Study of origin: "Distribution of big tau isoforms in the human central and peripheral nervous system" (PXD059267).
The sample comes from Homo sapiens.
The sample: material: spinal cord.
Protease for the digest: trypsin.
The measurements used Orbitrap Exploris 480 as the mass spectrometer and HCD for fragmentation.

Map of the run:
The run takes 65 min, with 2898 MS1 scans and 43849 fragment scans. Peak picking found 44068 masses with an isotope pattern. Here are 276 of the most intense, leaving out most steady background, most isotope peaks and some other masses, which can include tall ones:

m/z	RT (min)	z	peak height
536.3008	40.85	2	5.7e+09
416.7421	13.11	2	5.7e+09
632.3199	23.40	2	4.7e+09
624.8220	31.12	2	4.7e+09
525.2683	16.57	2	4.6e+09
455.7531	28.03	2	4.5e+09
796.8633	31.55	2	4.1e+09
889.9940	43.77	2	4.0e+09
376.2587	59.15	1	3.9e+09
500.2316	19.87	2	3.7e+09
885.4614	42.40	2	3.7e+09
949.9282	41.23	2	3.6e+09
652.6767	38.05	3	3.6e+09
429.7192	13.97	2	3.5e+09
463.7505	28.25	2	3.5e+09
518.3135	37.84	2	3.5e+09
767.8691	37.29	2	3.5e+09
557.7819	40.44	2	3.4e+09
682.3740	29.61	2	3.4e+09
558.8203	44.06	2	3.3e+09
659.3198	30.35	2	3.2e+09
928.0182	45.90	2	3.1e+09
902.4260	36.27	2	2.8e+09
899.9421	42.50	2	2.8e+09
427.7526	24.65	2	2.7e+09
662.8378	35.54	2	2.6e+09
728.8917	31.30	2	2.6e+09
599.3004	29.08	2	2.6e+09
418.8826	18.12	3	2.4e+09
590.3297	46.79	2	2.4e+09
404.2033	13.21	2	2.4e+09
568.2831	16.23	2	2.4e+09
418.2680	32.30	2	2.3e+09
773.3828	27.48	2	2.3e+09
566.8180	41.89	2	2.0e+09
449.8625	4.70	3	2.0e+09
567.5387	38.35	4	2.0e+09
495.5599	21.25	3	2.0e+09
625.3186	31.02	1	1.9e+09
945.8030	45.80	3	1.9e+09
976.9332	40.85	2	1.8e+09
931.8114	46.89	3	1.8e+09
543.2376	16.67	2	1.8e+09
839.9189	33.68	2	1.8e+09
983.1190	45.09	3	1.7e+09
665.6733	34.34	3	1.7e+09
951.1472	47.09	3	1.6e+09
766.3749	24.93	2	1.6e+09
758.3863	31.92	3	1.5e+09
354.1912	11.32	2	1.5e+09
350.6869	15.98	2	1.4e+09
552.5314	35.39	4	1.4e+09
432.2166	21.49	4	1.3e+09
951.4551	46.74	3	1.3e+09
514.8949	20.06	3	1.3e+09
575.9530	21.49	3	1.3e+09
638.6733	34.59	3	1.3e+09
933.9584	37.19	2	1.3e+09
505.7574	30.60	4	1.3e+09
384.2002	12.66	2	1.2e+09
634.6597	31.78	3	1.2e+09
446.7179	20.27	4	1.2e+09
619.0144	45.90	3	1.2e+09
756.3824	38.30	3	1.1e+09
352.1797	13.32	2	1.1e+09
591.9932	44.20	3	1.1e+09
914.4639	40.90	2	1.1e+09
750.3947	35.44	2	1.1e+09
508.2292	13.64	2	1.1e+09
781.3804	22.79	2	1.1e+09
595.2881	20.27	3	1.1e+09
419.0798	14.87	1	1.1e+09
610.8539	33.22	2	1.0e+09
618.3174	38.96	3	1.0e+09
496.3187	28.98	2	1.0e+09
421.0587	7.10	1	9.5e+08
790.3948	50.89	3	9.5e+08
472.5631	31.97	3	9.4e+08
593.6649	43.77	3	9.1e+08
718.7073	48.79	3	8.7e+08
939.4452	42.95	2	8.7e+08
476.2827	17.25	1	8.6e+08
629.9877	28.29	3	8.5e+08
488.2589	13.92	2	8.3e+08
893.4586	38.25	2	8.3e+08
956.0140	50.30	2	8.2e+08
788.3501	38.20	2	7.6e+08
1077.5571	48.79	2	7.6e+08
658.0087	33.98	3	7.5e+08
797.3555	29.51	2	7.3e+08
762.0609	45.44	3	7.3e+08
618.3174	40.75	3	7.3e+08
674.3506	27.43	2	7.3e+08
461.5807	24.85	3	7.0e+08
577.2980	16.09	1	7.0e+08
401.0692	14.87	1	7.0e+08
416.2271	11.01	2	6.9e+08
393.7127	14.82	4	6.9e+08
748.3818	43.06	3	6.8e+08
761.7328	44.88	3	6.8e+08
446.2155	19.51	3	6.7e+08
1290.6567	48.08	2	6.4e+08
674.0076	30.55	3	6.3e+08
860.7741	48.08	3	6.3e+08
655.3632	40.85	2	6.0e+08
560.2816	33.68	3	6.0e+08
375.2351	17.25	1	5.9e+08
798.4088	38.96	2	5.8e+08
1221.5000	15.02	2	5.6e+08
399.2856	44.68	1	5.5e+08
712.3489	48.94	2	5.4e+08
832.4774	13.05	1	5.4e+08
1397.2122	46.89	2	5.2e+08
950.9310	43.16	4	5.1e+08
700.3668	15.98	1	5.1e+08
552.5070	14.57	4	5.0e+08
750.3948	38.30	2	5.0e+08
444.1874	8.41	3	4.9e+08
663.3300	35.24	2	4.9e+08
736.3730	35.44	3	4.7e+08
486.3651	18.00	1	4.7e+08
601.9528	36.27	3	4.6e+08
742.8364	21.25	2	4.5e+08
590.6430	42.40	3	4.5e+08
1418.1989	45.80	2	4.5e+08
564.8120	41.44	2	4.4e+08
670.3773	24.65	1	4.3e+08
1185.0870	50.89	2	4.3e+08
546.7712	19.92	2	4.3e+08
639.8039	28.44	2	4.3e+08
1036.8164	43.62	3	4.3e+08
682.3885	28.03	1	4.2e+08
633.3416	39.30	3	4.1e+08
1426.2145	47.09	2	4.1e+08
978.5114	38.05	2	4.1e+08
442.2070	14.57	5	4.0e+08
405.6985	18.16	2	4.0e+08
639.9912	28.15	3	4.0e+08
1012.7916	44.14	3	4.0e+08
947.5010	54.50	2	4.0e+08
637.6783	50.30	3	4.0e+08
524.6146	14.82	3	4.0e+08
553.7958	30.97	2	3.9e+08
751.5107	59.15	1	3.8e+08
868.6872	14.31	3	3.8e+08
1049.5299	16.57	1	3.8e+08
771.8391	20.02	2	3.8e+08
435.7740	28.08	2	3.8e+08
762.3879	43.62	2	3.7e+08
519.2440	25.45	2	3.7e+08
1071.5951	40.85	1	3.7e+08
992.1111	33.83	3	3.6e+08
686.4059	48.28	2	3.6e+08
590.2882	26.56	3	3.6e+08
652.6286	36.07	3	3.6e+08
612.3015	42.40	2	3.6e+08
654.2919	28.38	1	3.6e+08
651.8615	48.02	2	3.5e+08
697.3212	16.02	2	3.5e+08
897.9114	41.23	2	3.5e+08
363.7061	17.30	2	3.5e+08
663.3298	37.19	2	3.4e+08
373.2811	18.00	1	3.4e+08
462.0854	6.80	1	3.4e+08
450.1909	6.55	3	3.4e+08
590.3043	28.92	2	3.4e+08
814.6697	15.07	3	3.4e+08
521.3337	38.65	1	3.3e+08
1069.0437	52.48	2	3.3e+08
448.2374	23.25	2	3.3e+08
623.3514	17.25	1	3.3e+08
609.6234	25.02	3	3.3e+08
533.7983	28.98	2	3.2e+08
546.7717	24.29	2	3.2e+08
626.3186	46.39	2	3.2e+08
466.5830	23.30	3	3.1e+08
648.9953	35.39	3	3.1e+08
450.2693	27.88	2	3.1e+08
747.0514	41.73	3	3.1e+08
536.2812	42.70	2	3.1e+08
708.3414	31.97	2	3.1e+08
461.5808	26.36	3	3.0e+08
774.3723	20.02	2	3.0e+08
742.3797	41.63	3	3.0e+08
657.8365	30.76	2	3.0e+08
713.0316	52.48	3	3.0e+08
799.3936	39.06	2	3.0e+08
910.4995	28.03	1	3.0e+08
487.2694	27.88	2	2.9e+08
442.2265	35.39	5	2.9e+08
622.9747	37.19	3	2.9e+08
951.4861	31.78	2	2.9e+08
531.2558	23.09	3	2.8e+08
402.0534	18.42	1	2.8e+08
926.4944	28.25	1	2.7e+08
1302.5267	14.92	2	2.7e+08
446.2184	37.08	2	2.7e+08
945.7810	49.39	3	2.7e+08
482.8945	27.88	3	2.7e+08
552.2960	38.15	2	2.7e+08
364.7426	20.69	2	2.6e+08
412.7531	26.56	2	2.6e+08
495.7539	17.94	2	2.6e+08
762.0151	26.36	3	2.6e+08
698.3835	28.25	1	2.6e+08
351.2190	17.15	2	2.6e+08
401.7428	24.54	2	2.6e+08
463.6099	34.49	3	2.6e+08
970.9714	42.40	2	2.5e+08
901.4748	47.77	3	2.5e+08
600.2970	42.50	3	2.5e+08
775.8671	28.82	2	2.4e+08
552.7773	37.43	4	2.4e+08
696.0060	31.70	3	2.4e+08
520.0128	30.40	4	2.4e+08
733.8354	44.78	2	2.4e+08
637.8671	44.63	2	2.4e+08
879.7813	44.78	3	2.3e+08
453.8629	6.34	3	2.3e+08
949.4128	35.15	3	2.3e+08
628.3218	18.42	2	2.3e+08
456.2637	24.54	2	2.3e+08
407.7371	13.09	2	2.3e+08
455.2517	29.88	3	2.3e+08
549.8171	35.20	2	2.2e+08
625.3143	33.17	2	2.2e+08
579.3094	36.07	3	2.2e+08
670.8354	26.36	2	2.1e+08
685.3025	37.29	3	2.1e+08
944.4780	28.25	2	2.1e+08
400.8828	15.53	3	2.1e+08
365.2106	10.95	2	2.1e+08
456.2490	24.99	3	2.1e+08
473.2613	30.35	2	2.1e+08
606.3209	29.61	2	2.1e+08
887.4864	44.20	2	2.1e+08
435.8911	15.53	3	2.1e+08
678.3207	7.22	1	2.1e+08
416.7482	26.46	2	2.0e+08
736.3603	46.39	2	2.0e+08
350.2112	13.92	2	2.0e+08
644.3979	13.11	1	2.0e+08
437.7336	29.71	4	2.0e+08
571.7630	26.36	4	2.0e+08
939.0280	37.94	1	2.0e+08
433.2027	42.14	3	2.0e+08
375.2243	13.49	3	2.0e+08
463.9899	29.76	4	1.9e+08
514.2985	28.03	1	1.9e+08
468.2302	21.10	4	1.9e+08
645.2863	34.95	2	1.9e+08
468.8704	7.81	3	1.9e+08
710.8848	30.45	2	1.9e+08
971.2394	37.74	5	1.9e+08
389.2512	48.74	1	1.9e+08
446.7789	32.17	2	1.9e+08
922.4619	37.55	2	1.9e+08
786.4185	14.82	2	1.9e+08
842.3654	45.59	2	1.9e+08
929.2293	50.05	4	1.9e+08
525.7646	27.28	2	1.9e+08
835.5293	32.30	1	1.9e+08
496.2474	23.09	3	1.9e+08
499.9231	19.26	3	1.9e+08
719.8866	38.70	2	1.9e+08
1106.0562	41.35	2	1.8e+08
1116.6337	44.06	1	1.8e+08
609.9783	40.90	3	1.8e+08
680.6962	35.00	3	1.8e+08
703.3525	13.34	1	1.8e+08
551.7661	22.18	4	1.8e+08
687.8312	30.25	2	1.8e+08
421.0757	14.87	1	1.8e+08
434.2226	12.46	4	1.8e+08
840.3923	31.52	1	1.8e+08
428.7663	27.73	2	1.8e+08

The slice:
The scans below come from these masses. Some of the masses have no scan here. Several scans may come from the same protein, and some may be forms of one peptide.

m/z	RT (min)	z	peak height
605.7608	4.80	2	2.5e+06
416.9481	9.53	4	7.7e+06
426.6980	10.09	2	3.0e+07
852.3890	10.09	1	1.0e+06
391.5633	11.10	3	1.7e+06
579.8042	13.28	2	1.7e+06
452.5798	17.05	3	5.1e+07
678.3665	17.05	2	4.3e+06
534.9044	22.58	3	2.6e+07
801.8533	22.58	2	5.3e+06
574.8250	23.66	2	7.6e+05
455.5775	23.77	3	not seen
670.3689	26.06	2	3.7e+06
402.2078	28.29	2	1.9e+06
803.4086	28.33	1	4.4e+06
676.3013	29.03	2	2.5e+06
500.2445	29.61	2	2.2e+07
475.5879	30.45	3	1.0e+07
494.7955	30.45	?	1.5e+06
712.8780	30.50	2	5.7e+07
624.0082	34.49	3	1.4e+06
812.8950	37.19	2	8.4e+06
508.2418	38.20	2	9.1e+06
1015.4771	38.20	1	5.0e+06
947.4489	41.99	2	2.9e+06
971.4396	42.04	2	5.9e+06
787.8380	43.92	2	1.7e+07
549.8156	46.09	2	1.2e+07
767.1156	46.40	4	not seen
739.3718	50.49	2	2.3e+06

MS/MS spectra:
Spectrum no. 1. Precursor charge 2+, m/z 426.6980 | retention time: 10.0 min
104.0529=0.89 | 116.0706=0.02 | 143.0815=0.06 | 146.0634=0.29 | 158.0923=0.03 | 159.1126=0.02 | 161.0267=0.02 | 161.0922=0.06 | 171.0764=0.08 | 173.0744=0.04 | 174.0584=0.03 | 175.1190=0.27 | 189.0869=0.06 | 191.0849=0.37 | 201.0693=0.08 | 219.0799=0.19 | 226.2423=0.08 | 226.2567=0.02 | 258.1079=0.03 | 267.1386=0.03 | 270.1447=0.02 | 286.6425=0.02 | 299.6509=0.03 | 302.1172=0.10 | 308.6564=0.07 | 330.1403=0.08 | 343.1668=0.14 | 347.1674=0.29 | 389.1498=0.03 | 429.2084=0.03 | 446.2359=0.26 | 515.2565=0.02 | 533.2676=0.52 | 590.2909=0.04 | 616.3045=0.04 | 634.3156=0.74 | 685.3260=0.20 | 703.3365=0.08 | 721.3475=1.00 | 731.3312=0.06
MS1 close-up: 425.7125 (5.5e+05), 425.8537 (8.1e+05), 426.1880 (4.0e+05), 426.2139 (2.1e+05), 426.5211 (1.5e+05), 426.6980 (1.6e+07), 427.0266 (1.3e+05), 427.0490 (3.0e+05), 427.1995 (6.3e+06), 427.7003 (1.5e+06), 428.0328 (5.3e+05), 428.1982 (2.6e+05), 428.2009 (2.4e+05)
ID: MSTSVGDR, 0.99
Fragment annotation: 721.3475 [y7]; 104.0529 [immonium M]; 634.3156 [y6]; 533.2676 [y5]; 191.0849 [a2]; 347.1674 [y3]; 175.1190 [y1]; 446.2359 [y4]; 219.0799 [b2]; 302.1172 [b3-H2O]; 330.1403 [y3-NH3]; 171.0764 [ST-H2O internal]; 703.3365 [y7-H2O]; 201.0693 [b2-H2O]; 308.6564 [y6-H2O^2+]; 189.0869 [ST internal]; 161.0922 [ST-CO internal]; 616.3045 [y6-H2O]; 429.2084 [y4-NH3]; 389.1498 [b4-H2O]; 267.1386 [y5^2+]; 158.0923 [y1-NH3]; 515.2565 [y5-H2O]

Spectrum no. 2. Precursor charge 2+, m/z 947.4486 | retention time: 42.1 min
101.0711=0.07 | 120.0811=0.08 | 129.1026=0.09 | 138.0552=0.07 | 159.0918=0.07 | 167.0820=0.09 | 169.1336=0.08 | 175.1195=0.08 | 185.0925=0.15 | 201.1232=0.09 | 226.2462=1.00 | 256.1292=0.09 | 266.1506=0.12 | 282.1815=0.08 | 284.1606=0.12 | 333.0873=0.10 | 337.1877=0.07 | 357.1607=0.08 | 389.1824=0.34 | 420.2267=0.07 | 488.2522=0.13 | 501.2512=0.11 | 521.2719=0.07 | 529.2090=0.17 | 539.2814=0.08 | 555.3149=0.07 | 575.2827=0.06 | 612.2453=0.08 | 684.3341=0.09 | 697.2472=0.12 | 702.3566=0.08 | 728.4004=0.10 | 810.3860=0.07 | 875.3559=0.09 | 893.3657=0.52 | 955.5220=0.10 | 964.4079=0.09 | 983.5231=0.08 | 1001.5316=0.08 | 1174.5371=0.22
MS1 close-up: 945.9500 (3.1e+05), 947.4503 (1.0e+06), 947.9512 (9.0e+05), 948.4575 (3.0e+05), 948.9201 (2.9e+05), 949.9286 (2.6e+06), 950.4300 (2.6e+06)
ID: TTAPSVYPLAPVC[+57.0215]GDTTGS, 0.60; else other, 0.40
Fragment annotation: 893.3657 [y9]; 1174.5371 [y12]; 529.2090 [PVC[+57.0215]GD internal]; 185.0925 [b2-H2O]; 284.1606 [PSV internal]; 266.1506 [PSV-H2O internal]; 697.2472 [y7]; 333.0873 [C[+57.0215]GD internal]; 875.3559 [y9-H2O]; 256.1292 [b3-H2O]; 964.4079 [y10]; 983.5231 [b10-H2O]; 539.2814 [b6-H2O]; 282.1815 [PLA internal]; 702.3566 [b7-H2O]; 357.1607 [PVC[+57.0215] internal]; 1001.5316 [b10]

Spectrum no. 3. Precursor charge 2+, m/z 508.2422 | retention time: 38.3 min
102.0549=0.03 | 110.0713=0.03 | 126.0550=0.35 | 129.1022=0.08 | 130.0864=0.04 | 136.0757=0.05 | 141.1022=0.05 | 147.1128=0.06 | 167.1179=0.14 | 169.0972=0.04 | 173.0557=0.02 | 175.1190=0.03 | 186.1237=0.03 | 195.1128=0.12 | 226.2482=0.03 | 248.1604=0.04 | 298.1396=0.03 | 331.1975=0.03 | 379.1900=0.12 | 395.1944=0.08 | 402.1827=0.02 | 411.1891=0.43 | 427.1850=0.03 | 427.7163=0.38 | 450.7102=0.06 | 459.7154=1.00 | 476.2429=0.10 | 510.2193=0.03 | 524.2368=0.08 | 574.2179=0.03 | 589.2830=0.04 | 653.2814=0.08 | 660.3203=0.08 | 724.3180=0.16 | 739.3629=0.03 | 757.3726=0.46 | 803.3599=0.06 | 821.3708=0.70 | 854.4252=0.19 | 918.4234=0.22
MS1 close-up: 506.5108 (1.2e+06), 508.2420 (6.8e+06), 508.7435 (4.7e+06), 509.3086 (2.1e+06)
ID: PPPAEEM[+15.9949]TK, 0.99
Fragment annotation: 459.7154 [y8^2+]; 821.3708 [y7]; 757.3726 [y7-CH4SO]; 411.1891 [y7^2+]; 427.7163 [y8-CH4SO^2+]; 918.4234 [y8]; 854.4252 [y8-CH4SO]; 724.3180 [y6]; 167.1179 [a2]; 195.1128 [b2]; 379.1900 [y7-CH4SO^2+]; 476.2429 [p-CH4SO^2+]; 524.2368 [y4]; 129.1022 [y1-H2O]; 395.1944 [y3]; 660.3203 [y6-CH4SO]; 653.2814 [y5]; 147.1128 [y1]; 450.7102 [y8-H2O^2+]; 803.3599 [y7-H2O]; 141.1022 [PA-CO internal]; 169.0972 [PA internal]; 130.0864 [y1-NH3]; 248.1604 [y2]; 589.2830 [y5-CH4SO]; 427.1850 [PAEE internal]; 574.2179 [PAEEM[+15.9949] internal]; 298.1396 [PAE internal]; 331.1975 [y3-CH4SO]; 102.0549 [immonium E]; 402.1827 [y7-H2O^2+]

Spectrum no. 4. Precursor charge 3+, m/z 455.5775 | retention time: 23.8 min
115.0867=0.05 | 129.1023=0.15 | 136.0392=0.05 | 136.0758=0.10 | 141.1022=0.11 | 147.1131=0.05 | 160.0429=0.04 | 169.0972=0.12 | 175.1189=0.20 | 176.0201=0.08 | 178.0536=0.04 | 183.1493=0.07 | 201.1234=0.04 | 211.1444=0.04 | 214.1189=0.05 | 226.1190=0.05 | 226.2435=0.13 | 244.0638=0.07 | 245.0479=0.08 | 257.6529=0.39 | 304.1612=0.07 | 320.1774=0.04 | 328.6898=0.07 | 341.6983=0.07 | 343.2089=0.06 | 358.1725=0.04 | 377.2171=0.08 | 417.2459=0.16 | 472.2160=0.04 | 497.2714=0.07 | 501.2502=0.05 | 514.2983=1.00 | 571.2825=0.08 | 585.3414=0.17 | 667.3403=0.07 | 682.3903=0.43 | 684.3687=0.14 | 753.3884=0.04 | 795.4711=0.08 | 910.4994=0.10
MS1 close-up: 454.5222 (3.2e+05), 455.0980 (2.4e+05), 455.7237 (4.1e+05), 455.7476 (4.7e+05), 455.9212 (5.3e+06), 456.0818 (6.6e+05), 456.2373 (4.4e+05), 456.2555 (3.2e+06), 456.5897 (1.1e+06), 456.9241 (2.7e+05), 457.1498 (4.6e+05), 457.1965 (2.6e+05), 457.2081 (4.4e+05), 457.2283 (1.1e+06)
ID: not identified

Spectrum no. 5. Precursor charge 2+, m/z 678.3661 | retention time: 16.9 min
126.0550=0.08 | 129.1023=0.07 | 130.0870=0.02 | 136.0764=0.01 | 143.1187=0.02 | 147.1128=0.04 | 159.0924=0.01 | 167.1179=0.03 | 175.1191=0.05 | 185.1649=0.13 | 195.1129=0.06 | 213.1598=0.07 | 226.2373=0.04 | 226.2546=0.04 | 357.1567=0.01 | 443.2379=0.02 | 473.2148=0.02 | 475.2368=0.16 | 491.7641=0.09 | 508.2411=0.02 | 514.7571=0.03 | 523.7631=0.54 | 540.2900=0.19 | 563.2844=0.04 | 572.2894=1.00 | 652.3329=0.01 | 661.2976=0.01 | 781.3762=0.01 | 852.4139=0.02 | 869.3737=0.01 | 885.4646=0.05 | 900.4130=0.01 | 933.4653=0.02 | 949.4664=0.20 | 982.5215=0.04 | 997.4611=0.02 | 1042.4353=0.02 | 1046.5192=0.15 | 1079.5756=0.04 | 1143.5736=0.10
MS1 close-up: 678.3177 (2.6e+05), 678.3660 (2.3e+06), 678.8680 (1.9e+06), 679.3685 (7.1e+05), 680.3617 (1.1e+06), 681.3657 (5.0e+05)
ID: VLPPPAEEM[+15.9949]TKK, 0.99
Fragment annotation: 572.2894 [y10^2+]; 523.7631 [y9^2+]; 949.4664 [y8]; 540.2900 [y10-CH4SO^2+]; 475.2368 [y8^2+]; 1046.5192 [y9]; 185.1649 [a2]; 1143.5736 [y10]; 491.7641 [y9-CH4SO^2+]; 213.1598 [b2]; 129.1023 [y1-H2O]; 195.1129 [PP internal]; 885.4646 [y8-CH4SO]; 982.5215 [y9-CH4SO]; 1079.5756 [y10-CH4SO]; 563.2844 [y10-H2O^2+]; 147.1128 [y1]; 167.1179 [PP-CO internal]; 514.7571 [y9-H2O^2+]; 852.4139 [y7]; 443.2379 [y8-CH4SO^2+]; 130.0870 [y1-NH3]; 781.3762 [y6]; 652.3329 [y5]

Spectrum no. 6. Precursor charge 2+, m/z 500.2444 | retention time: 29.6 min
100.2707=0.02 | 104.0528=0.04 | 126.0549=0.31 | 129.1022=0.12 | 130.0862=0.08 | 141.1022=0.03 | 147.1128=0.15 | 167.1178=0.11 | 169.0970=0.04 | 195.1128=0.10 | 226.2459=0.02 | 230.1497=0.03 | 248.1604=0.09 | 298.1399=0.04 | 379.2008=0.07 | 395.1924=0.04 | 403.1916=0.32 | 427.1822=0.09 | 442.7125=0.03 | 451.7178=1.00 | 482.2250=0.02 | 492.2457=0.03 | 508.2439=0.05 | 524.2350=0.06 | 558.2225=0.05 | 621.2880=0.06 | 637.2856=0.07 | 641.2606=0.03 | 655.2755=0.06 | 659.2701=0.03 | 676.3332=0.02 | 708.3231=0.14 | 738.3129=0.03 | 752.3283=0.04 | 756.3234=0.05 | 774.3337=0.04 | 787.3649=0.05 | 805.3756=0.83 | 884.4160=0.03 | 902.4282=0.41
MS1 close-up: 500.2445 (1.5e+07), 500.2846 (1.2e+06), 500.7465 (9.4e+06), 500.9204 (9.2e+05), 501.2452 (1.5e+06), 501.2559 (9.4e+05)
Relative to scan 3, the neutral mass is about 16.00 Da lighter. The peaks in common include that scan's b2, y1 and y2. Shifted by that mass: that scan's y3 to 379.2008, y4 to 508.2439, y5 to 637.2856, y6 to 708.3231, y7 to 805.3756.
ID: PPPAEEMTK, 0.99
Fragment annotation: 451.7178 [y8^2+]; 805.3756 [y7]; 902.4282 [y8]; 403.1916 [y7^2+]; 147.1128 [y1]; 708.3231 [y6]; 129.1022 [y1-H2O]; 167.1178 [a2]; 195.1128 [b2]; 248.1604 [y2]; 427.1822 [PAEE internal]; 130.0862 [y1-NH3]; 637.2856 [y5]; 379.2008 [y3]; 655.2755 [PPAEEM internal]; 524.2350 [PPAEE internal]; 621.2880 [b6]; 558.2225 [PAEEM internal]; 508.2439 [y4]; 787.3649 [y7-H2O]; 298.1399 [PAE internal]; 395.1924 [PPAE internal]; 752.3283 [b7]; 104.0528 [immonium M]; 169.0970 [PA internal]; 442.7125 [y8-H2O^2+]; 659.2701 [PAEEMT internal]; 141.1022 [PA-CO internal]; 884.4160 [y8-H2O]; 492.2457 [b5]; 230.1497 [y2-H2O]

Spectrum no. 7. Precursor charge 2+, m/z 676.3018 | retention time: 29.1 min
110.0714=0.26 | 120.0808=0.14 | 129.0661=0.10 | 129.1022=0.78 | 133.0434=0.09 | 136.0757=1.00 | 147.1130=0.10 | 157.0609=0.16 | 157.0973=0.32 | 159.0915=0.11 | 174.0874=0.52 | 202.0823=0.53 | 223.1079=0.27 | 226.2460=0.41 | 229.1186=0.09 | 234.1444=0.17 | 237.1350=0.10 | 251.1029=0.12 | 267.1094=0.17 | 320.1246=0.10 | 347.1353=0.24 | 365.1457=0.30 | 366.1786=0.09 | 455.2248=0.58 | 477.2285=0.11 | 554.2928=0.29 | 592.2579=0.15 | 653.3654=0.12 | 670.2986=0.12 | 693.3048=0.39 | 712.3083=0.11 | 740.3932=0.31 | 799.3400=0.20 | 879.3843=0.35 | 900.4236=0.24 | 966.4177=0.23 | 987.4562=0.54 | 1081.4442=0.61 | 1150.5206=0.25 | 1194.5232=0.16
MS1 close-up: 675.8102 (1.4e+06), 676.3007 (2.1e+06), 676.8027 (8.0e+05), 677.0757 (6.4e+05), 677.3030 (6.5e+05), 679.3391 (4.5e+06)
ID: NSYSC[+57.0215]SVVHEGL, 0.99
Fragment annotation: 136.0757 [immonium Y]; 455.2248 [y4]; 987.4562 [y9]; 202.0823 [b2]; 174.0874 [a2]; 740.3932 [y7]; 365.1457 [b3]; 554.2928 [y5]; 223.1079 [SY-CO internal]; 110.0714 [immonium H]; 1150.5206 [y10]; 900.4236 [y8]; 347.1353 [b3-H2O]; 267.1094 [HE internal]; 251.1029 [SY internal]; 653.3654 [y6]; 237.1350 [VH internal]; 366.1786 [VHE internal]; 133.0434 [immonium C(cam)]

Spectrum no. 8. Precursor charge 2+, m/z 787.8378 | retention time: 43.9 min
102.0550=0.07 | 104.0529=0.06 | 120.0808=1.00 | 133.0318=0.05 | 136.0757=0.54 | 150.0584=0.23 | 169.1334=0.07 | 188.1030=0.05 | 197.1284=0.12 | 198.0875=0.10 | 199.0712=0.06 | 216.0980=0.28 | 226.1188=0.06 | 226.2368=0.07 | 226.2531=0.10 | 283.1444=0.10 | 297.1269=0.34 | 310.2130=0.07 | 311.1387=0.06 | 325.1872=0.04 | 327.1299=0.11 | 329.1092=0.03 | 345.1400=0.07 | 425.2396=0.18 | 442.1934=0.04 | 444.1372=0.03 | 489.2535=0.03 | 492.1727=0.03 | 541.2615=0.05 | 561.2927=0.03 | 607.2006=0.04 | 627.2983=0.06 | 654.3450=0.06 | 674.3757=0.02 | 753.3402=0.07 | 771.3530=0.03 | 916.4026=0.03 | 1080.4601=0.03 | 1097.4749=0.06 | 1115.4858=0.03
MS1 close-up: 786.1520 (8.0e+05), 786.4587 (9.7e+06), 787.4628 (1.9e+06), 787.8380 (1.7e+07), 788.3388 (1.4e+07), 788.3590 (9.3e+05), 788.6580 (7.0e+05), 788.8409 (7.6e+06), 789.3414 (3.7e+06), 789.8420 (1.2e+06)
ID: NTEPVLDSDGSYFM, 0.99
Fragment annotation: 120.0808 [immonium F]; 136.0757 [immonium Y]; 297.1269 [y2]; 216.0980 [b2]; 150.0584 [y1]; 425.2396 [PVLD internal]; 197.1284 [PV internal]; 327.1299 [b3-H2O]; 198.0875 [b2-H2O]; 283.1444 [YF-CO internal]; 345.1400 [b3]; 102.0550 [immonium E]; 169.1334 [PV-CO internal]; 310.2130 [PVL internal]; 1097.4749 [b11-H2O]; 627.2983 [PVLDSD internal]; 311.1387 [YF internal]; 199.0712 [b2-NH3]; 654.3450 [b6]; 104.0529 [immonium M]; 188.1030 [a2]; 541.2615 [b5]; 442.1934 [b4]; 1115.4858 [b11]

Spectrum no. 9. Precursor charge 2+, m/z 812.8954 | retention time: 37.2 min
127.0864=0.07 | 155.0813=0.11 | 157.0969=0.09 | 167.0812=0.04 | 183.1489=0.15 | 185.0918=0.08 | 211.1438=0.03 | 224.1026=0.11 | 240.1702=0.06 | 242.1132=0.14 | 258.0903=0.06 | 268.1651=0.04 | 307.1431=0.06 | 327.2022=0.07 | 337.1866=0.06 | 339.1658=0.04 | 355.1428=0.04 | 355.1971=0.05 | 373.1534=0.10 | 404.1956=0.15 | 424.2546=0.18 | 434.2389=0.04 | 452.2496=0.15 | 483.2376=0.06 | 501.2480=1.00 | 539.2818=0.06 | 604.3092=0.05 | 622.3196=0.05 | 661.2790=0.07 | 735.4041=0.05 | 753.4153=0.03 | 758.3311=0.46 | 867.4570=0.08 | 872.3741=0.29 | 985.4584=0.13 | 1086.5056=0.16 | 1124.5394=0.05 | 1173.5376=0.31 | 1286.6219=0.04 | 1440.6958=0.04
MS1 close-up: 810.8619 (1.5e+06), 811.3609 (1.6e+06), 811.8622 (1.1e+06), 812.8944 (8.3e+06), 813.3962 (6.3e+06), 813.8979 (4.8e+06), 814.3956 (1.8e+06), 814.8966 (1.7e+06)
ID: PSGPISTINPC[+57.0215]PPC[+57.0215]K, 0.99
Fragment annotation: 501.2480 [y4]; 758.3311 [y6]; 1173.5376 [y10]; 872.3741 [y7]; 424.2546 [a5]; 1086.5056 [y9]; 183.1489 [PI-CO internal]; 452.2496 [b5]; 404.1956 [y3]; 242.1132 [b3]; 985.4584 [y8]; 224.1026 [b3-H2O]; 155.0813 [GP internal]; 157.0969 [a2]; 867.4570 [b9]; 185.0918 [b2]; 127.0864 [GP-CO internal]; 661.2790 [y5]; 483.2376 [y4-H2O]; 258.0903 [PC[+57.0215] internal]; 539.2818 [b6]; 307.1431 [y2]; 622.3196 [b7-H2O]; 355.1971 [SGPI internal]; 735.4041 [b8-H2O]; 1124.5394 [b11]; 268.1651 [GPI internal]; 355.1428 [PC[+57.0215]P internal]; 434.2389 [b5-H2O]; 339.1658 [b4]; 167.0812 [b2-H2O]; 1286.6219 [y11]; 1440.6958 [y13]; 211.1438 [PI internal]; 753.4153 [b8]

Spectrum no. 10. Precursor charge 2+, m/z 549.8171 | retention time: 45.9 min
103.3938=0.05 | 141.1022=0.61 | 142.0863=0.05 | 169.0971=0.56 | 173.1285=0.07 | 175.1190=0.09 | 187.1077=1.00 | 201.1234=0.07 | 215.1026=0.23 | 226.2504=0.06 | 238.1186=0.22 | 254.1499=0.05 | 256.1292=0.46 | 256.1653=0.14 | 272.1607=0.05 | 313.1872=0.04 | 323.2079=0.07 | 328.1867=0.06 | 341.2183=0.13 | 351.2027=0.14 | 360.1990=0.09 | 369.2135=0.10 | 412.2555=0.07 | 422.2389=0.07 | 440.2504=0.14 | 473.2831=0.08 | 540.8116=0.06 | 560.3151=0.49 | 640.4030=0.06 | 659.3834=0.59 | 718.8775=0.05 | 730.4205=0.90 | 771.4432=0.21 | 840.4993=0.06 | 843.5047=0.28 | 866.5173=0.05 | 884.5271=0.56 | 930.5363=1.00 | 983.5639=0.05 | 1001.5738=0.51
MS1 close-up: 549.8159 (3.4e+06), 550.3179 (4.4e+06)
ID: PASLAVSLGQR, 0.99
Fragment annotation: 930.5363 [y9]; 187.1077 [VS internal]; 730.4205 [y7]; 141.1022 [a2]; 659.3834 [y6]; 169.0971 [b2]; 1001.5738 [y10]; 560.3151 [y5]; 256.1292 [b3]; 843.5047 [y8]; 238.1186 [b3-H2O]; 351.2027 [b4-H2O]; 440.2504 [b5]; 341.2183 [a4]; 369.2135 [b4]; 175.1190 [y1]; 360.1990 [y3]; 473.2831 [y4]; 412.2555 [a5]; 201.1234 [SL internal]; 173.1285 [SL-CO internal]; 422.2389 [b5-H2O]; 540.8116 [p-H2O^2+]; 272.1607 [ASL internal]; 254.1499 [ASL-H2O internal]; 983.5639 [y10-H2O]

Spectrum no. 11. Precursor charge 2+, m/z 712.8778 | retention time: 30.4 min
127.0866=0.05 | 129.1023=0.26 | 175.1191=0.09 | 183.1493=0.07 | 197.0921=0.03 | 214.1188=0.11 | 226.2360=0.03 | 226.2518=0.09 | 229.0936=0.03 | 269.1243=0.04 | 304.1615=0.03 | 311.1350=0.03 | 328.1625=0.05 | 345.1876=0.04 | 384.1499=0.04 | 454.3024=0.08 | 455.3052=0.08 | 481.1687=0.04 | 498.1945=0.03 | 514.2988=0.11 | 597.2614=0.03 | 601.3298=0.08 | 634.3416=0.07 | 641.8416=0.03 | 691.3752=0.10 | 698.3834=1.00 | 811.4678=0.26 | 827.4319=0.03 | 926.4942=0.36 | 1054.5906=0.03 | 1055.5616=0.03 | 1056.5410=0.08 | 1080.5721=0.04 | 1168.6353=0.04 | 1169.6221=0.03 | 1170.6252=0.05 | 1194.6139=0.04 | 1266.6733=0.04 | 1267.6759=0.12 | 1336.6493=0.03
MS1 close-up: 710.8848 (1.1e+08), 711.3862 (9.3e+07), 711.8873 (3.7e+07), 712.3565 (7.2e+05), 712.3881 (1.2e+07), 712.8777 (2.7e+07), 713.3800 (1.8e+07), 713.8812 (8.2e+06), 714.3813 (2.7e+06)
ID: VNNK[+43.0058]DLPSPIER, 0.90
Fragment annotation: 698.3834 [y6]; 926.4942 [y8]; 811.4678 [y7]; 214.1188 [b2]; 514.2988 [y4]; 175.1191 [y1]; 601.3298 [y5]; 328.1625 [b3]; 1080.5721 [y9-NH3]; 1194.6139 [y10-NH3]; 597.2614 [b5-NH3]; 311.1350 [b3-NH3]; 304.1615 [y2]; 229.0936 [NN internal]; 197.0921 [b2-NH3]

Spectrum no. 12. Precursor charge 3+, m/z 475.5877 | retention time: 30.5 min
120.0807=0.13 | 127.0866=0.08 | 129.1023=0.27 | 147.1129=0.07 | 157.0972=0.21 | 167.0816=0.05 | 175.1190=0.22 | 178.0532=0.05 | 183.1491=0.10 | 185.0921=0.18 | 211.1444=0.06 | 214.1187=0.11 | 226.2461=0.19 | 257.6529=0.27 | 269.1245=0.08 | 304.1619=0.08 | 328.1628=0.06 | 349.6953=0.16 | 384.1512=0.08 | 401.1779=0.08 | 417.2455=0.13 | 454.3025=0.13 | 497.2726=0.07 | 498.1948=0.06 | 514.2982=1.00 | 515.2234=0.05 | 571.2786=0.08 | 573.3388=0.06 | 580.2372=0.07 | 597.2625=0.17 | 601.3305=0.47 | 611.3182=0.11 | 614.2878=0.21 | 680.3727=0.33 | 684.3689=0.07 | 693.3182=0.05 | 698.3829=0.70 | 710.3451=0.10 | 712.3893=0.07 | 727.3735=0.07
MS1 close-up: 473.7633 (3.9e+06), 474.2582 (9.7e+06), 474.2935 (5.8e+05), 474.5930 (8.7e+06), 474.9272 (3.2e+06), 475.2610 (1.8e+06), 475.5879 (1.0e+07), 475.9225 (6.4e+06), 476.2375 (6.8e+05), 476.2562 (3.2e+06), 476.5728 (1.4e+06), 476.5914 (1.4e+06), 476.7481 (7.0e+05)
Same neutral mass as scan 11, in a different charge state and at about the same time. Recurring here: that scan's b2, b3, y1, y2, y4, y5 and y6.
ID: VNNK[+43.0058]DLPSPIER, 0.80; else [+43.0058]-VNNKDLPSPIER, 0.05
Localization is not certain.
Fragment annotation under the best match: 514.2982 [y4]; 698.3829 [y6]; 601.3305 [y5]; 680.3727 [y6-H2O]; 257.6529 [y4^2+]; 175.1190 [y1]; 614.2878 [b5]; 157.0972 [PS-CO internal]; 185.0921 [PS internal]; 597.2625 [b5-NH3]; 349.6953 [y6^2+]; 417.2455 [y3]; 214.1187 [b2]; 710.3451 [b6-NH3]; 183.1491 [LP-CO internal]; 304.1619 [y2]; 401.1779 [NK[+43.0058]D internal]; 497.2726 [y4-NH3]; 727.3735 [b6]; 211.1444 [LP internal]; 328.1628 [b3]; 515.2234 [NNK[+43.0058]D internal]; 167.0816 [PS-H2O internal]

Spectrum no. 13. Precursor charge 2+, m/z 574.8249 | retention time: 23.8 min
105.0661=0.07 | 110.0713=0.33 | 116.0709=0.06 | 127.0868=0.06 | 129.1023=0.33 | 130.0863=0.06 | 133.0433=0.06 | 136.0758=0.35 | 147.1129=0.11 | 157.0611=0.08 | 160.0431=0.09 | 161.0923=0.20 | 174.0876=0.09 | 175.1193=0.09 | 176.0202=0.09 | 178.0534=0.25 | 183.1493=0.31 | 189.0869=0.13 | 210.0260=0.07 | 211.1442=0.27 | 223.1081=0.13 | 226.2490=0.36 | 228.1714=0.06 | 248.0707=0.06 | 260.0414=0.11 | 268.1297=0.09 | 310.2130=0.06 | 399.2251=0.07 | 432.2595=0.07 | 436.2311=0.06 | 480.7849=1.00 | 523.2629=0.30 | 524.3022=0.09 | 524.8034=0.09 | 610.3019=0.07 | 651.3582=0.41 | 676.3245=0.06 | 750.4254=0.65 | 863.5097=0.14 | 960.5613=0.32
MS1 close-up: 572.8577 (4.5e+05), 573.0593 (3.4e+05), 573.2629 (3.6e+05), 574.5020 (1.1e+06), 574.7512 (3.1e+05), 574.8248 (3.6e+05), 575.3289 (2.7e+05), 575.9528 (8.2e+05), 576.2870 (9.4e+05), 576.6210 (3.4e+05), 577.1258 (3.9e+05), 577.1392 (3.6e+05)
ID: TSPIVKSFNR, 0.99
Fragment annotation: 480.7849 [y8^2+]; 750.4254 [y6]; 651.3582 [y5]; 960.5613 [y8]; 183.1493 [PI-CO internal]; 523.2629 [y4]; 211.1442 [PI internal]; 161.0923 [a2]; 863.5097 [y7]; 189.0869 [b2]; 268.1297 [b3-H2O]; 524.8034 [y9^2+ iso1]; 175.1193 [y1]; 524.3022 [y9^2+]; 432.2595 [y7^2+]; 399.2251 [b4]; 310.2130 [PIV internal]; 436.2311 [y3]; 228.1714 [VK internal]

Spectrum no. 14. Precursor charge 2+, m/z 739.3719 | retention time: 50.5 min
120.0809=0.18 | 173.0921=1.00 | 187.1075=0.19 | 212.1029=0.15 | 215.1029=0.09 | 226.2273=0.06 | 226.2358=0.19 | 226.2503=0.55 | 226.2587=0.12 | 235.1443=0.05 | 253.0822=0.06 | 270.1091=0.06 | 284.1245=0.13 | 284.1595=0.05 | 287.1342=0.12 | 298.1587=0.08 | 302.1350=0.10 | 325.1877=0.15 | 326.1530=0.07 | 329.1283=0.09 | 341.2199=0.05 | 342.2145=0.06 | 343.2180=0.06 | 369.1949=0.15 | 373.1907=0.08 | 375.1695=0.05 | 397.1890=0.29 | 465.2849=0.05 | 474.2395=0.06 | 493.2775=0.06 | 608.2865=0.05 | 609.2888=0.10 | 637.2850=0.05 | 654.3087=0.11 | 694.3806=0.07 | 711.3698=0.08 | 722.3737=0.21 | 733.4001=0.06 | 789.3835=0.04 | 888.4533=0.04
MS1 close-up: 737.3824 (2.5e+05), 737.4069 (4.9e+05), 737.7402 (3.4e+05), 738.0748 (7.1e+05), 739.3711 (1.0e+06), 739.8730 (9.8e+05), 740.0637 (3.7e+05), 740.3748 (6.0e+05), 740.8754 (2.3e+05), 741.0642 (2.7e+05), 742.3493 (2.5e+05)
ID: DVSLTC[+57.0215]LVVGFNPG, 0.90
Fragment annotation: 173.0921 [y2]; 187.1075 [a2]; 120.0809 [immonium F]; 284.1245 [b3-H2O]; 287.1342 [y3]; 302.1350 [b3]; 215.1029 [b2]; 373.1907 [C[+57.0215]LV internal]; 270.1091 [y3-NH3]; 474.2395 [TC[+57.0215]LV internal]; 375.1695 [LTC[+57.0215] internal]; 888.4533 [b8]; 789.3835 [b7]

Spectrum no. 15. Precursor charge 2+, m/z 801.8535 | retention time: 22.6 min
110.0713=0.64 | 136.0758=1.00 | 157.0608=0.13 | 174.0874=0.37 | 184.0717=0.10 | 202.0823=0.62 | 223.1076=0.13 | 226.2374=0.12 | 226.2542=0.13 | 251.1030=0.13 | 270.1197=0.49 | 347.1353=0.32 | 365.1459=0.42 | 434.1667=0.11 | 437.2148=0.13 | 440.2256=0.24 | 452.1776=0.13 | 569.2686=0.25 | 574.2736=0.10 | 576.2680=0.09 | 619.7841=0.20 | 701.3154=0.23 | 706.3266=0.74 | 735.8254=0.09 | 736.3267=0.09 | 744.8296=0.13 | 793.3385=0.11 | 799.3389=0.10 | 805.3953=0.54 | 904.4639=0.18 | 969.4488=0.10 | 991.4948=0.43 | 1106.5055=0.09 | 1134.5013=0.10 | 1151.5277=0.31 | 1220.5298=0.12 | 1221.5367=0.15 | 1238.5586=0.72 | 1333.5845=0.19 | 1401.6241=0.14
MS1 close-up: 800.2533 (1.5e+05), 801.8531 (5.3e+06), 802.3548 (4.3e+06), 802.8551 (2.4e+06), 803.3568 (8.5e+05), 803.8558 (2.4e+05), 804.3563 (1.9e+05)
Against scan 7, this peptide measures about 251.10 Da heavier. Shared peaks include scan 7's b2 and b3. Shifted by that mass: scan 7's y4 to 706.3266 (y6 here), y5 to 805.3953 (y7 here), y6 to 904.4639 (y8 here), y7 to 991.4948 (y9 here), y8 to 1151.5277 (y10 here).
ID: NSYSC[+57.0215]SVVHEGLHN, 0.99
Fragment annotation: 136.0758 [immonium Y]; 706.3266 [y6]; 1238.5586 [y11]; 110.0713 [immonium H]; 202.0823 [b2]; 805.3953 [y7]; 270.1197 [y2]; 991.4948 [y9]; 365.1459 [b3]; 174.0874 [a2]; 347.1353 [b3-H2O]; 1151.5277 [y10]; 569.2686 [y5]; 440.2256 [y4]; 701.3154 [y12^2+]; 619.7841 [y11^2+]; 1333.5845 [b12]; 904.4639 [y8]; 1221.5367 [y11-NH3]; 1401.6241 [y12]; 437.2148 [HEGL internal]; 452.1776 [b4]; 744.8296 [y13^2+]; 223.1076 [SY-CO internal]; 251.1030 [SY internal]; 434.1667 [b4-H2O]; 793.3385 [p-NH3^2+]; 184.0717 [b2-H2O]; 1134.5013 [y10-NH3]; 736.3267 [b13^2+ iso1]; 735.8254 [b13^2+]; 576.2680 [y10^2+]

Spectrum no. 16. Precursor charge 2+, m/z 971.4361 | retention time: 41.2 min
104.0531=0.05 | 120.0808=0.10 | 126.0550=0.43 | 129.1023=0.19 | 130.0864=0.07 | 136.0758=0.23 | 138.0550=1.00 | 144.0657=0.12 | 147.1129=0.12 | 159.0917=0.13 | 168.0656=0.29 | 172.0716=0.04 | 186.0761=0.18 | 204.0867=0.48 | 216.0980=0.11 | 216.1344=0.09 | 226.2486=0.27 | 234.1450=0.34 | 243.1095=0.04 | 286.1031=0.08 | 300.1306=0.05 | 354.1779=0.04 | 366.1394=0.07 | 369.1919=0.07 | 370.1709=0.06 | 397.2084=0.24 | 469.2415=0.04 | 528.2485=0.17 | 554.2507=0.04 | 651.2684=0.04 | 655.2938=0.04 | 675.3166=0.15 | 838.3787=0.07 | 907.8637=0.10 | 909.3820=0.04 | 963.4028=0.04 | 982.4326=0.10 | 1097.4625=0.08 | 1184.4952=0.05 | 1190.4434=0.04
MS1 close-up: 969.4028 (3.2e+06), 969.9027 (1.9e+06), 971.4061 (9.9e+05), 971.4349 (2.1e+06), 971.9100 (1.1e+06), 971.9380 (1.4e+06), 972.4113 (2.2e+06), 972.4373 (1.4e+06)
ID: DSTYSMSSTLTLTKDEY, 0.60; else other, 0.40
Fragment annotation: 136.0758 [immonium Y]; 286.1031 [b3-H2O]; 104.0531 [immonium M]; 554.2507 [y4]; 655.2938 [y5]

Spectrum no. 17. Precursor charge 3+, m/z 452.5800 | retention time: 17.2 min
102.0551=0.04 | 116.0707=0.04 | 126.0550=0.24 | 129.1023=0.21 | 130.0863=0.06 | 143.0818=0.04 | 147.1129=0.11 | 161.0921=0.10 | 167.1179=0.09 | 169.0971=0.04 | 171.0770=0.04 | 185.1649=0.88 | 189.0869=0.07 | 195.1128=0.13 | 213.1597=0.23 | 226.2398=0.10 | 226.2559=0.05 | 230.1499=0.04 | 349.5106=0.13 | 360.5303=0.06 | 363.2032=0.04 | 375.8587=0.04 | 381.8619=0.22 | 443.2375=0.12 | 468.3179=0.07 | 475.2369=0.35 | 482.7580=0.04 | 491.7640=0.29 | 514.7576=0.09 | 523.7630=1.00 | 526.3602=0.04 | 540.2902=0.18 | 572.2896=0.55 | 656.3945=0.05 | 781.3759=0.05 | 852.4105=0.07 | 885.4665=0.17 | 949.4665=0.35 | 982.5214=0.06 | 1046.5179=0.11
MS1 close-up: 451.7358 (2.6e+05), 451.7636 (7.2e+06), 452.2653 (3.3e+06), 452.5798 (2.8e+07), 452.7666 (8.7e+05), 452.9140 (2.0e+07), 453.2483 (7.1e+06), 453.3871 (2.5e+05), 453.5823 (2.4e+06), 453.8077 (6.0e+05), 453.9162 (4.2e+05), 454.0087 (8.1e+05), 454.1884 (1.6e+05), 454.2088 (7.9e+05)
Same neutral mass as scan 5, at another charge and at about the same time. Shared peaks include scan 5's y1, y6, y7, y8, y8^2+, y9, y9^2+ and y10^2+.
ID: VLPPPAEEM[+15.9949]TKK, 0.99
Fragment annotation: 523.7630 [y9^2+]; 185.1649 [a2]; 572.2896 [y10^2+]; 475.2369 [y8^2+]; 949.4665 [y8]; 491.7640 [y9-CH4SO^2+]; 213.1597 [b2]; 381.8619 [y10^3+]; 129.1023 [y1-H2O]; 540.2902 [y10-CH4SO^2+]; 885.4665 [y8-CH4SO]; 195.1128 [PP internal]; 349.5106 [y9^3+]; 443.2375 [y8-CH4SO^2+]; 147.1129 [y1]; 1046.5179 [y9]; 514.7576 [y9-H2O^2+]; 167.1179 [PP-CO internal]; 852.4105 [y7]; 982.5214 [y9-CH4SO]; 130.0863 [y1-NH3]; 781.3759 [y6]; 230.1499 [TK internal]; 169.0971 [PA internal]; 363.2032 [PPPA internal]; 102.0551 [immonium E]

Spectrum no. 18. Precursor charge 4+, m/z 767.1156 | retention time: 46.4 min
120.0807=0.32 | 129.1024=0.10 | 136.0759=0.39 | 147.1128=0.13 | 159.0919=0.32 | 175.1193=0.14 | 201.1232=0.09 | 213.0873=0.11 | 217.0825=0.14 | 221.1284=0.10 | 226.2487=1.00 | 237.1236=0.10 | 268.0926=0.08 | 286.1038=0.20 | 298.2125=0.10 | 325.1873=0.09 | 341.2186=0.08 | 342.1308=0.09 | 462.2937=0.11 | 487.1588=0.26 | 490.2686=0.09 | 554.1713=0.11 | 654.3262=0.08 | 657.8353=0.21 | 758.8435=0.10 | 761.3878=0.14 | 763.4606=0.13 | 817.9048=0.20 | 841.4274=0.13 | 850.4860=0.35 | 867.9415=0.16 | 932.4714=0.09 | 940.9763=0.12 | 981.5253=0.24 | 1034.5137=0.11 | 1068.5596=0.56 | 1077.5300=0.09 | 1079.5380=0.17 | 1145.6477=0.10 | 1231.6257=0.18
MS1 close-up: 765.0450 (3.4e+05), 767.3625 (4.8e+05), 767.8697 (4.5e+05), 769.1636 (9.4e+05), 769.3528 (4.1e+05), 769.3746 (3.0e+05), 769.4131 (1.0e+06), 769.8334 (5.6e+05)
ID: EDDPDVQISWFVNNVEVHTAQTQTHR, 0.90
Fragment annotation: 120.0807 [immonium F]; 159.0919 [immonium W]; 817.9048 [y14^2+]; 1079.5380 [y9]; 175.1193 [y1]; 217.0825 [a2]; 841.4274 [y7]; 940.9763 [y16^2+]; 554.1713 [b5-H2O]; 1077.5300 [y18^2+]; 932.4714 [y16-NH3^2+]; 341.2186 [VQI internal]; 654.3262 [y11^2+]

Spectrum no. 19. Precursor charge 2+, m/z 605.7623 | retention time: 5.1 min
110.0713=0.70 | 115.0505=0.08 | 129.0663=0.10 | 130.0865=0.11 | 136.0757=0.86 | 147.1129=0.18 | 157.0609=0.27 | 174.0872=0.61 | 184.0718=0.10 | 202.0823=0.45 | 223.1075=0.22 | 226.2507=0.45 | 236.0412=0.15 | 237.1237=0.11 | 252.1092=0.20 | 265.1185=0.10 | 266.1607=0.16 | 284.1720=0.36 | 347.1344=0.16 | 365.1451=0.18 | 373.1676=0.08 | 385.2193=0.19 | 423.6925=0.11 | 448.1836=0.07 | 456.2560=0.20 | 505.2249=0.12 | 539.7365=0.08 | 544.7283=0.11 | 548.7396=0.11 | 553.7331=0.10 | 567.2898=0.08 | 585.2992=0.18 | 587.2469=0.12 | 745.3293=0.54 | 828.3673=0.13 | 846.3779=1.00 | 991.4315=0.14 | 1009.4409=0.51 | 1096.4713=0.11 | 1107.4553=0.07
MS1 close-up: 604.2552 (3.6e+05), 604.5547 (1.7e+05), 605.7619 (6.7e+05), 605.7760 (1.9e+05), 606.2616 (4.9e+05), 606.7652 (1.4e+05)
ID: NSYTC[+57.0215]EATHK, 0.99
Fragment annotation: 846.3779 [y7]; 136.0757 [immonium Y]; 110.0713 [immonium H]; 174.0872 [a2]; 745.3293 [y6]; 1009.4409 [y8]; 202.0823 [b2]; 284.1720 [y2]; 456.2560 [y4]; 385.2193 [y3]; 585.2992 [y5]; 147.1129 [y1]; 365.1451 [b3]; 347.1344 [b3-H2O]; 266.1607 [y2-H2O]; 991.4315 [y8-H2O]; 828.3673 [y7-H2O]; 505.2249 [y8^2+]; 1096.4713 [y9]; 423.6925 [y7^2+]; 130.0865 [y1-NH3]; 237.1237 [YT-CO internal]; 548.7396 [y9^2+]; 265.1185 [YT internal]; 184.0718 [b2-H2O]; 539.7365 [y9-H2O^2+]; 567.2898 [y5-H2O]; 373.1676 [y6^2+]; 448.1836 [b4-H2O]

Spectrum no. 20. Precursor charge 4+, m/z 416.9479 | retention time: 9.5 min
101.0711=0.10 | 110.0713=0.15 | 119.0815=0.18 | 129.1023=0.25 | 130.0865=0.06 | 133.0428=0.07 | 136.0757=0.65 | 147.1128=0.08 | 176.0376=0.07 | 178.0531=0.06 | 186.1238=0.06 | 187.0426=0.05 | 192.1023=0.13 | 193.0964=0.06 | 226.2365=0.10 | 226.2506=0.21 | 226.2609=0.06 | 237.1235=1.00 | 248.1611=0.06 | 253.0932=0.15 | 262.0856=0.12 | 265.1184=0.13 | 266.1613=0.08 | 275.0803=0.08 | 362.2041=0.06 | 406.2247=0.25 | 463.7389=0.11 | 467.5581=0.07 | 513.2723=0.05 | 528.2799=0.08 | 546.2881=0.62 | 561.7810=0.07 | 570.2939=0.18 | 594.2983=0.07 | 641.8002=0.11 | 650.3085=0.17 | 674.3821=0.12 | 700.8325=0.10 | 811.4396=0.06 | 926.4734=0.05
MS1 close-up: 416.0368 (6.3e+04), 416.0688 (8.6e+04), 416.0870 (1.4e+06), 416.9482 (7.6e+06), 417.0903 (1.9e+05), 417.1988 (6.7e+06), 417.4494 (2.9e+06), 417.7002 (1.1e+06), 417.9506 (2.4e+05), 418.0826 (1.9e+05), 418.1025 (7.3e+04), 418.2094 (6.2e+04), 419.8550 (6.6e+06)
ID: TYTC[+57.0215]NVDHKPSNTK, 0.99
Fragment annotation: 237.1235 [a2]; 136.0757 [immonium Y]; 546.2881 [y5]; 129.1023 [y1-H2O]; 406.2247 [y7^2+]; 570.2939 [y10^2+]; 650.3085 [y11^2+]; 253.0932 [DH internal]; 110.0713 [immonium H]; 265.1184 [b2]; 674.3821 [y6]; 262.0856 [TC[+57.0215] internal]; 463.7389 [y8^2+]; 641.8002 [y11-NH3^2+]; 700.8325 [y12^2+]; 266.1613 [HK internal]; 528.2799 [y5-H2O]; 147.1128 [y1]; 275.0803 [C[+57.0215]N internal]; 133.0428 [immonium C(cam)]; 561.7810 [y10-NH3^2+]; 467.5581 [y12^3+]; 811.4396 [y7]; 248.1611 [y2]; 362.2041 [y3]; 130.0865 [y1-NH3]; 926.4734 [y8]; 513.2723 [y9^2+]

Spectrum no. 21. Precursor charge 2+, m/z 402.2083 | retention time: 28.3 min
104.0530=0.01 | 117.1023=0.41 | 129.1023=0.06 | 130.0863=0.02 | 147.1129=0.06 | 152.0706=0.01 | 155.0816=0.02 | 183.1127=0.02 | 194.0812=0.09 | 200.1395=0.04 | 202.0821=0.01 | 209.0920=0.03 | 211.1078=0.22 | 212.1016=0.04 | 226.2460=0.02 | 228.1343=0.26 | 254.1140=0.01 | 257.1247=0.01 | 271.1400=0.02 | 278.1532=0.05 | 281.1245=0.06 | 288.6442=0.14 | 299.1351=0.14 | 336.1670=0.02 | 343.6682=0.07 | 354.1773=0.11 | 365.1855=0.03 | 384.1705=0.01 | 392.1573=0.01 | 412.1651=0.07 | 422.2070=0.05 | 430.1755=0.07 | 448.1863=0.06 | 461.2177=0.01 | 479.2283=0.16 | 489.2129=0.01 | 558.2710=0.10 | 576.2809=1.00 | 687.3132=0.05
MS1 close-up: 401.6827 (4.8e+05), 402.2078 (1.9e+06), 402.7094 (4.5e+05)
ID: VQPGGSMK, 0.99
Fragment annotation: 576.2809 [y6]; 228.1343 [b2]; 211.1078 [b2-NH3]; 479.2283 [y5]; 299.1351 [PGGS internal]; 288.6442 [y6^2+]; 558.2710 [y6-H2O]; 430.1755 [PGGSM internal]; 343.6682 [y7-H2O^2+]; 129.1023 [y1-H2O]; 147.1129 [y1]; 687.3132 [y7-NH3]; 422.2070 [y4]; 278.1532 [y2]; 212.1016 [PGG internal]; 200.1395 [a2]; 365.1855 [y3]; 130.0863 [y1-NH3]; 155.0816 [PG internal]; 104.0530 [immonium M]; 202.0821 [GGS internal]; 461.2177 [y5-H2O]

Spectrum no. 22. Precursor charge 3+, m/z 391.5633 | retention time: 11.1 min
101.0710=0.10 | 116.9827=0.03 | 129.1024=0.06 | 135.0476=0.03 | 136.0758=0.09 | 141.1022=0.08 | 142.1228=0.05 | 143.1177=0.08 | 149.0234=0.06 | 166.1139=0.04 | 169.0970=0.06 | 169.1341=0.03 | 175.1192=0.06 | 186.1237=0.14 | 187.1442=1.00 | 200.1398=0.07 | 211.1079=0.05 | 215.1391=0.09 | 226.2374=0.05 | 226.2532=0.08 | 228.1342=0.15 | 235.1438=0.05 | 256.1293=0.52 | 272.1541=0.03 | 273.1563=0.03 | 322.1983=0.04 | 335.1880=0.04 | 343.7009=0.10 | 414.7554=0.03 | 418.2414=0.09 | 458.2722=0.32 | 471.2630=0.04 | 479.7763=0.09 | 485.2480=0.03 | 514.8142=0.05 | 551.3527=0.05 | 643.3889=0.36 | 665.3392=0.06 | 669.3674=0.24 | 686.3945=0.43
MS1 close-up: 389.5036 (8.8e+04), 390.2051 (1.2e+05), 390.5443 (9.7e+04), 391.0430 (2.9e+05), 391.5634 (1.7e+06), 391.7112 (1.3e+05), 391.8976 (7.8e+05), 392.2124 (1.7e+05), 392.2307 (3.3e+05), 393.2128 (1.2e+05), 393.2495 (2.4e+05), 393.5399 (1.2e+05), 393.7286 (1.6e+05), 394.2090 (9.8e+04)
ID: not identified

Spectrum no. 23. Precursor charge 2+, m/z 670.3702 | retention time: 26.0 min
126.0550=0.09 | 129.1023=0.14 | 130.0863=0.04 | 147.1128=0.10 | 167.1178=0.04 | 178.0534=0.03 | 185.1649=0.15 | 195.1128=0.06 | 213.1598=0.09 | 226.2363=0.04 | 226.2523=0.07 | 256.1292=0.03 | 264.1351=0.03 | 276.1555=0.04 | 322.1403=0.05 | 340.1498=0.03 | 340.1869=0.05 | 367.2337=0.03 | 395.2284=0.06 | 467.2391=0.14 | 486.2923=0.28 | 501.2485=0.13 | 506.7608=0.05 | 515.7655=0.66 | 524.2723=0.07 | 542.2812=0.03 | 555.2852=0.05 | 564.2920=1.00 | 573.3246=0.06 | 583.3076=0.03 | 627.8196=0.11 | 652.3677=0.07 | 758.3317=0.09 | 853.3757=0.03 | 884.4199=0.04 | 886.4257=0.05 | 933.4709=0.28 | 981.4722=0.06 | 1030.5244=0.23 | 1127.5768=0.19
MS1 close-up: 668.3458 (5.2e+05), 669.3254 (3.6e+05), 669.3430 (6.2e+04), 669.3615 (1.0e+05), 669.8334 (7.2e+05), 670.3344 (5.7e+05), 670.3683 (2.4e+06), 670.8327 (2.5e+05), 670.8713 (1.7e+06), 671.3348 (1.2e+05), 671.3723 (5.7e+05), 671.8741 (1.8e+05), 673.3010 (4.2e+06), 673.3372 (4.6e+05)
Against scan 5, the neutral mass is about 15.99 Da lighter. The peaks in common include that scan's b2 and y1. Shifted by that mass, divided by the ion's charge: scan 5's y8 to 933.4709, y8^2+ to 467.2391, y9 to 1030.5244, y9^2+ to 515.7655, y10 to 1127.5768.
ID: VLPPPAEEMTKK, 0.80; else other, 0.20
Fragment annotation: 564.2920 [y10^2+]; 515.7655 [y9^2+]; 933.4709 [y8]; 1030.5244 [y9]; 1127.5768 [y10]; 185.1649 [a2]; 467.2391 [y8^2+]; 129.1023 [y1-H2O]; 147.1128 [y1]; 213.1598 [b2]; 195.1128 [PP internal]; 506.7608 [y9-H2O^2+]; 555.2852 [y10-H2O^2+]; 167.1178 [PP-CO internal]; 130.0863 [y1-NH3]

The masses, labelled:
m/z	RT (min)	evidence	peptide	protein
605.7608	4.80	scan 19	NSYTC[+57.0215]EATHK	-
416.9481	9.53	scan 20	TYTC[+57.0215]NVDHKPSNTK	IGHG2 (or a close relative)
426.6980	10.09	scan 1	MSTSVGDR	-
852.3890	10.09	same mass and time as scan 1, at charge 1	MSTSVGDR	-
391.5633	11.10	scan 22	not assigned	-
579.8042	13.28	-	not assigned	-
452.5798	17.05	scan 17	VLPPPAEEM[+15.9949]TKK	-
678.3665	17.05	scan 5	VLPPPAEEM[+15.9949]TKK	-
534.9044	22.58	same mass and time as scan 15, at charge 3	NSYSC[+57.0215]SVVHEGLHN	-
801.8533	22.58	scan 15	NSYSC[+57.0215]SVVHEGLHN	-
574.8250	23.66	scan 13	TSPIVKSFNR	-
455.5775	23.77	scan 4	not assigned	-
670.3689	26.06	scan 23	VLPPPAEEMTKK (uncertain)	-
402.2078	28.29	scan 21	VQPGGSMK	-
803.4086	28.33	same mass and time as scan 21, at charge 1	VQPGGSMK	-
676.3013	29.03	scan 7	NSYSC[+57.0215]SVVHEGL	-
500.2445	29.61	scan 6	PPPAEEMTK	-
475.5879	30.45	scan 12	VNNK[+43.0058]DLPSPIER (site uncertain)	-
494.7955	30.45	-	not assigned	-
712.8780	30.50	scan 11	VNNK[+43.0058]DLPSPIER	-
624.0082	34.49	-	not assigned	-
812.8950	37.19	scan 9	PSGPISTINPC[+57.0215]PPC[+57.0215]K	-
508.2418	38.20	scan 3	PPPAEEM[+15.9949]TK	-
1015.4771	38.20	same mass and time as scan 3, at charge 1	PPPAEEM[+15.9949]TK	-
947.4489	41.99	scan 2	TTAPSVYPLAPVC[+57.0215]GDTTGS (uncertain)	-
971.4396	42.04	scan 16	DSTYSMSSTLTLTKDEY (uncertain)	-
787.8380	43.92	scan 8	NTEPVLDSDGSYFM	-
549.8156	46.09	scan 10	PASLAVSLGQR	-
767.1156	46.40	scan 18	EDDPDVQISWFVNNVEVHTAQTQTHR	-
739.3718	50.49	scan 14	DVSLTC[+57.0215]LVVGFNPG	-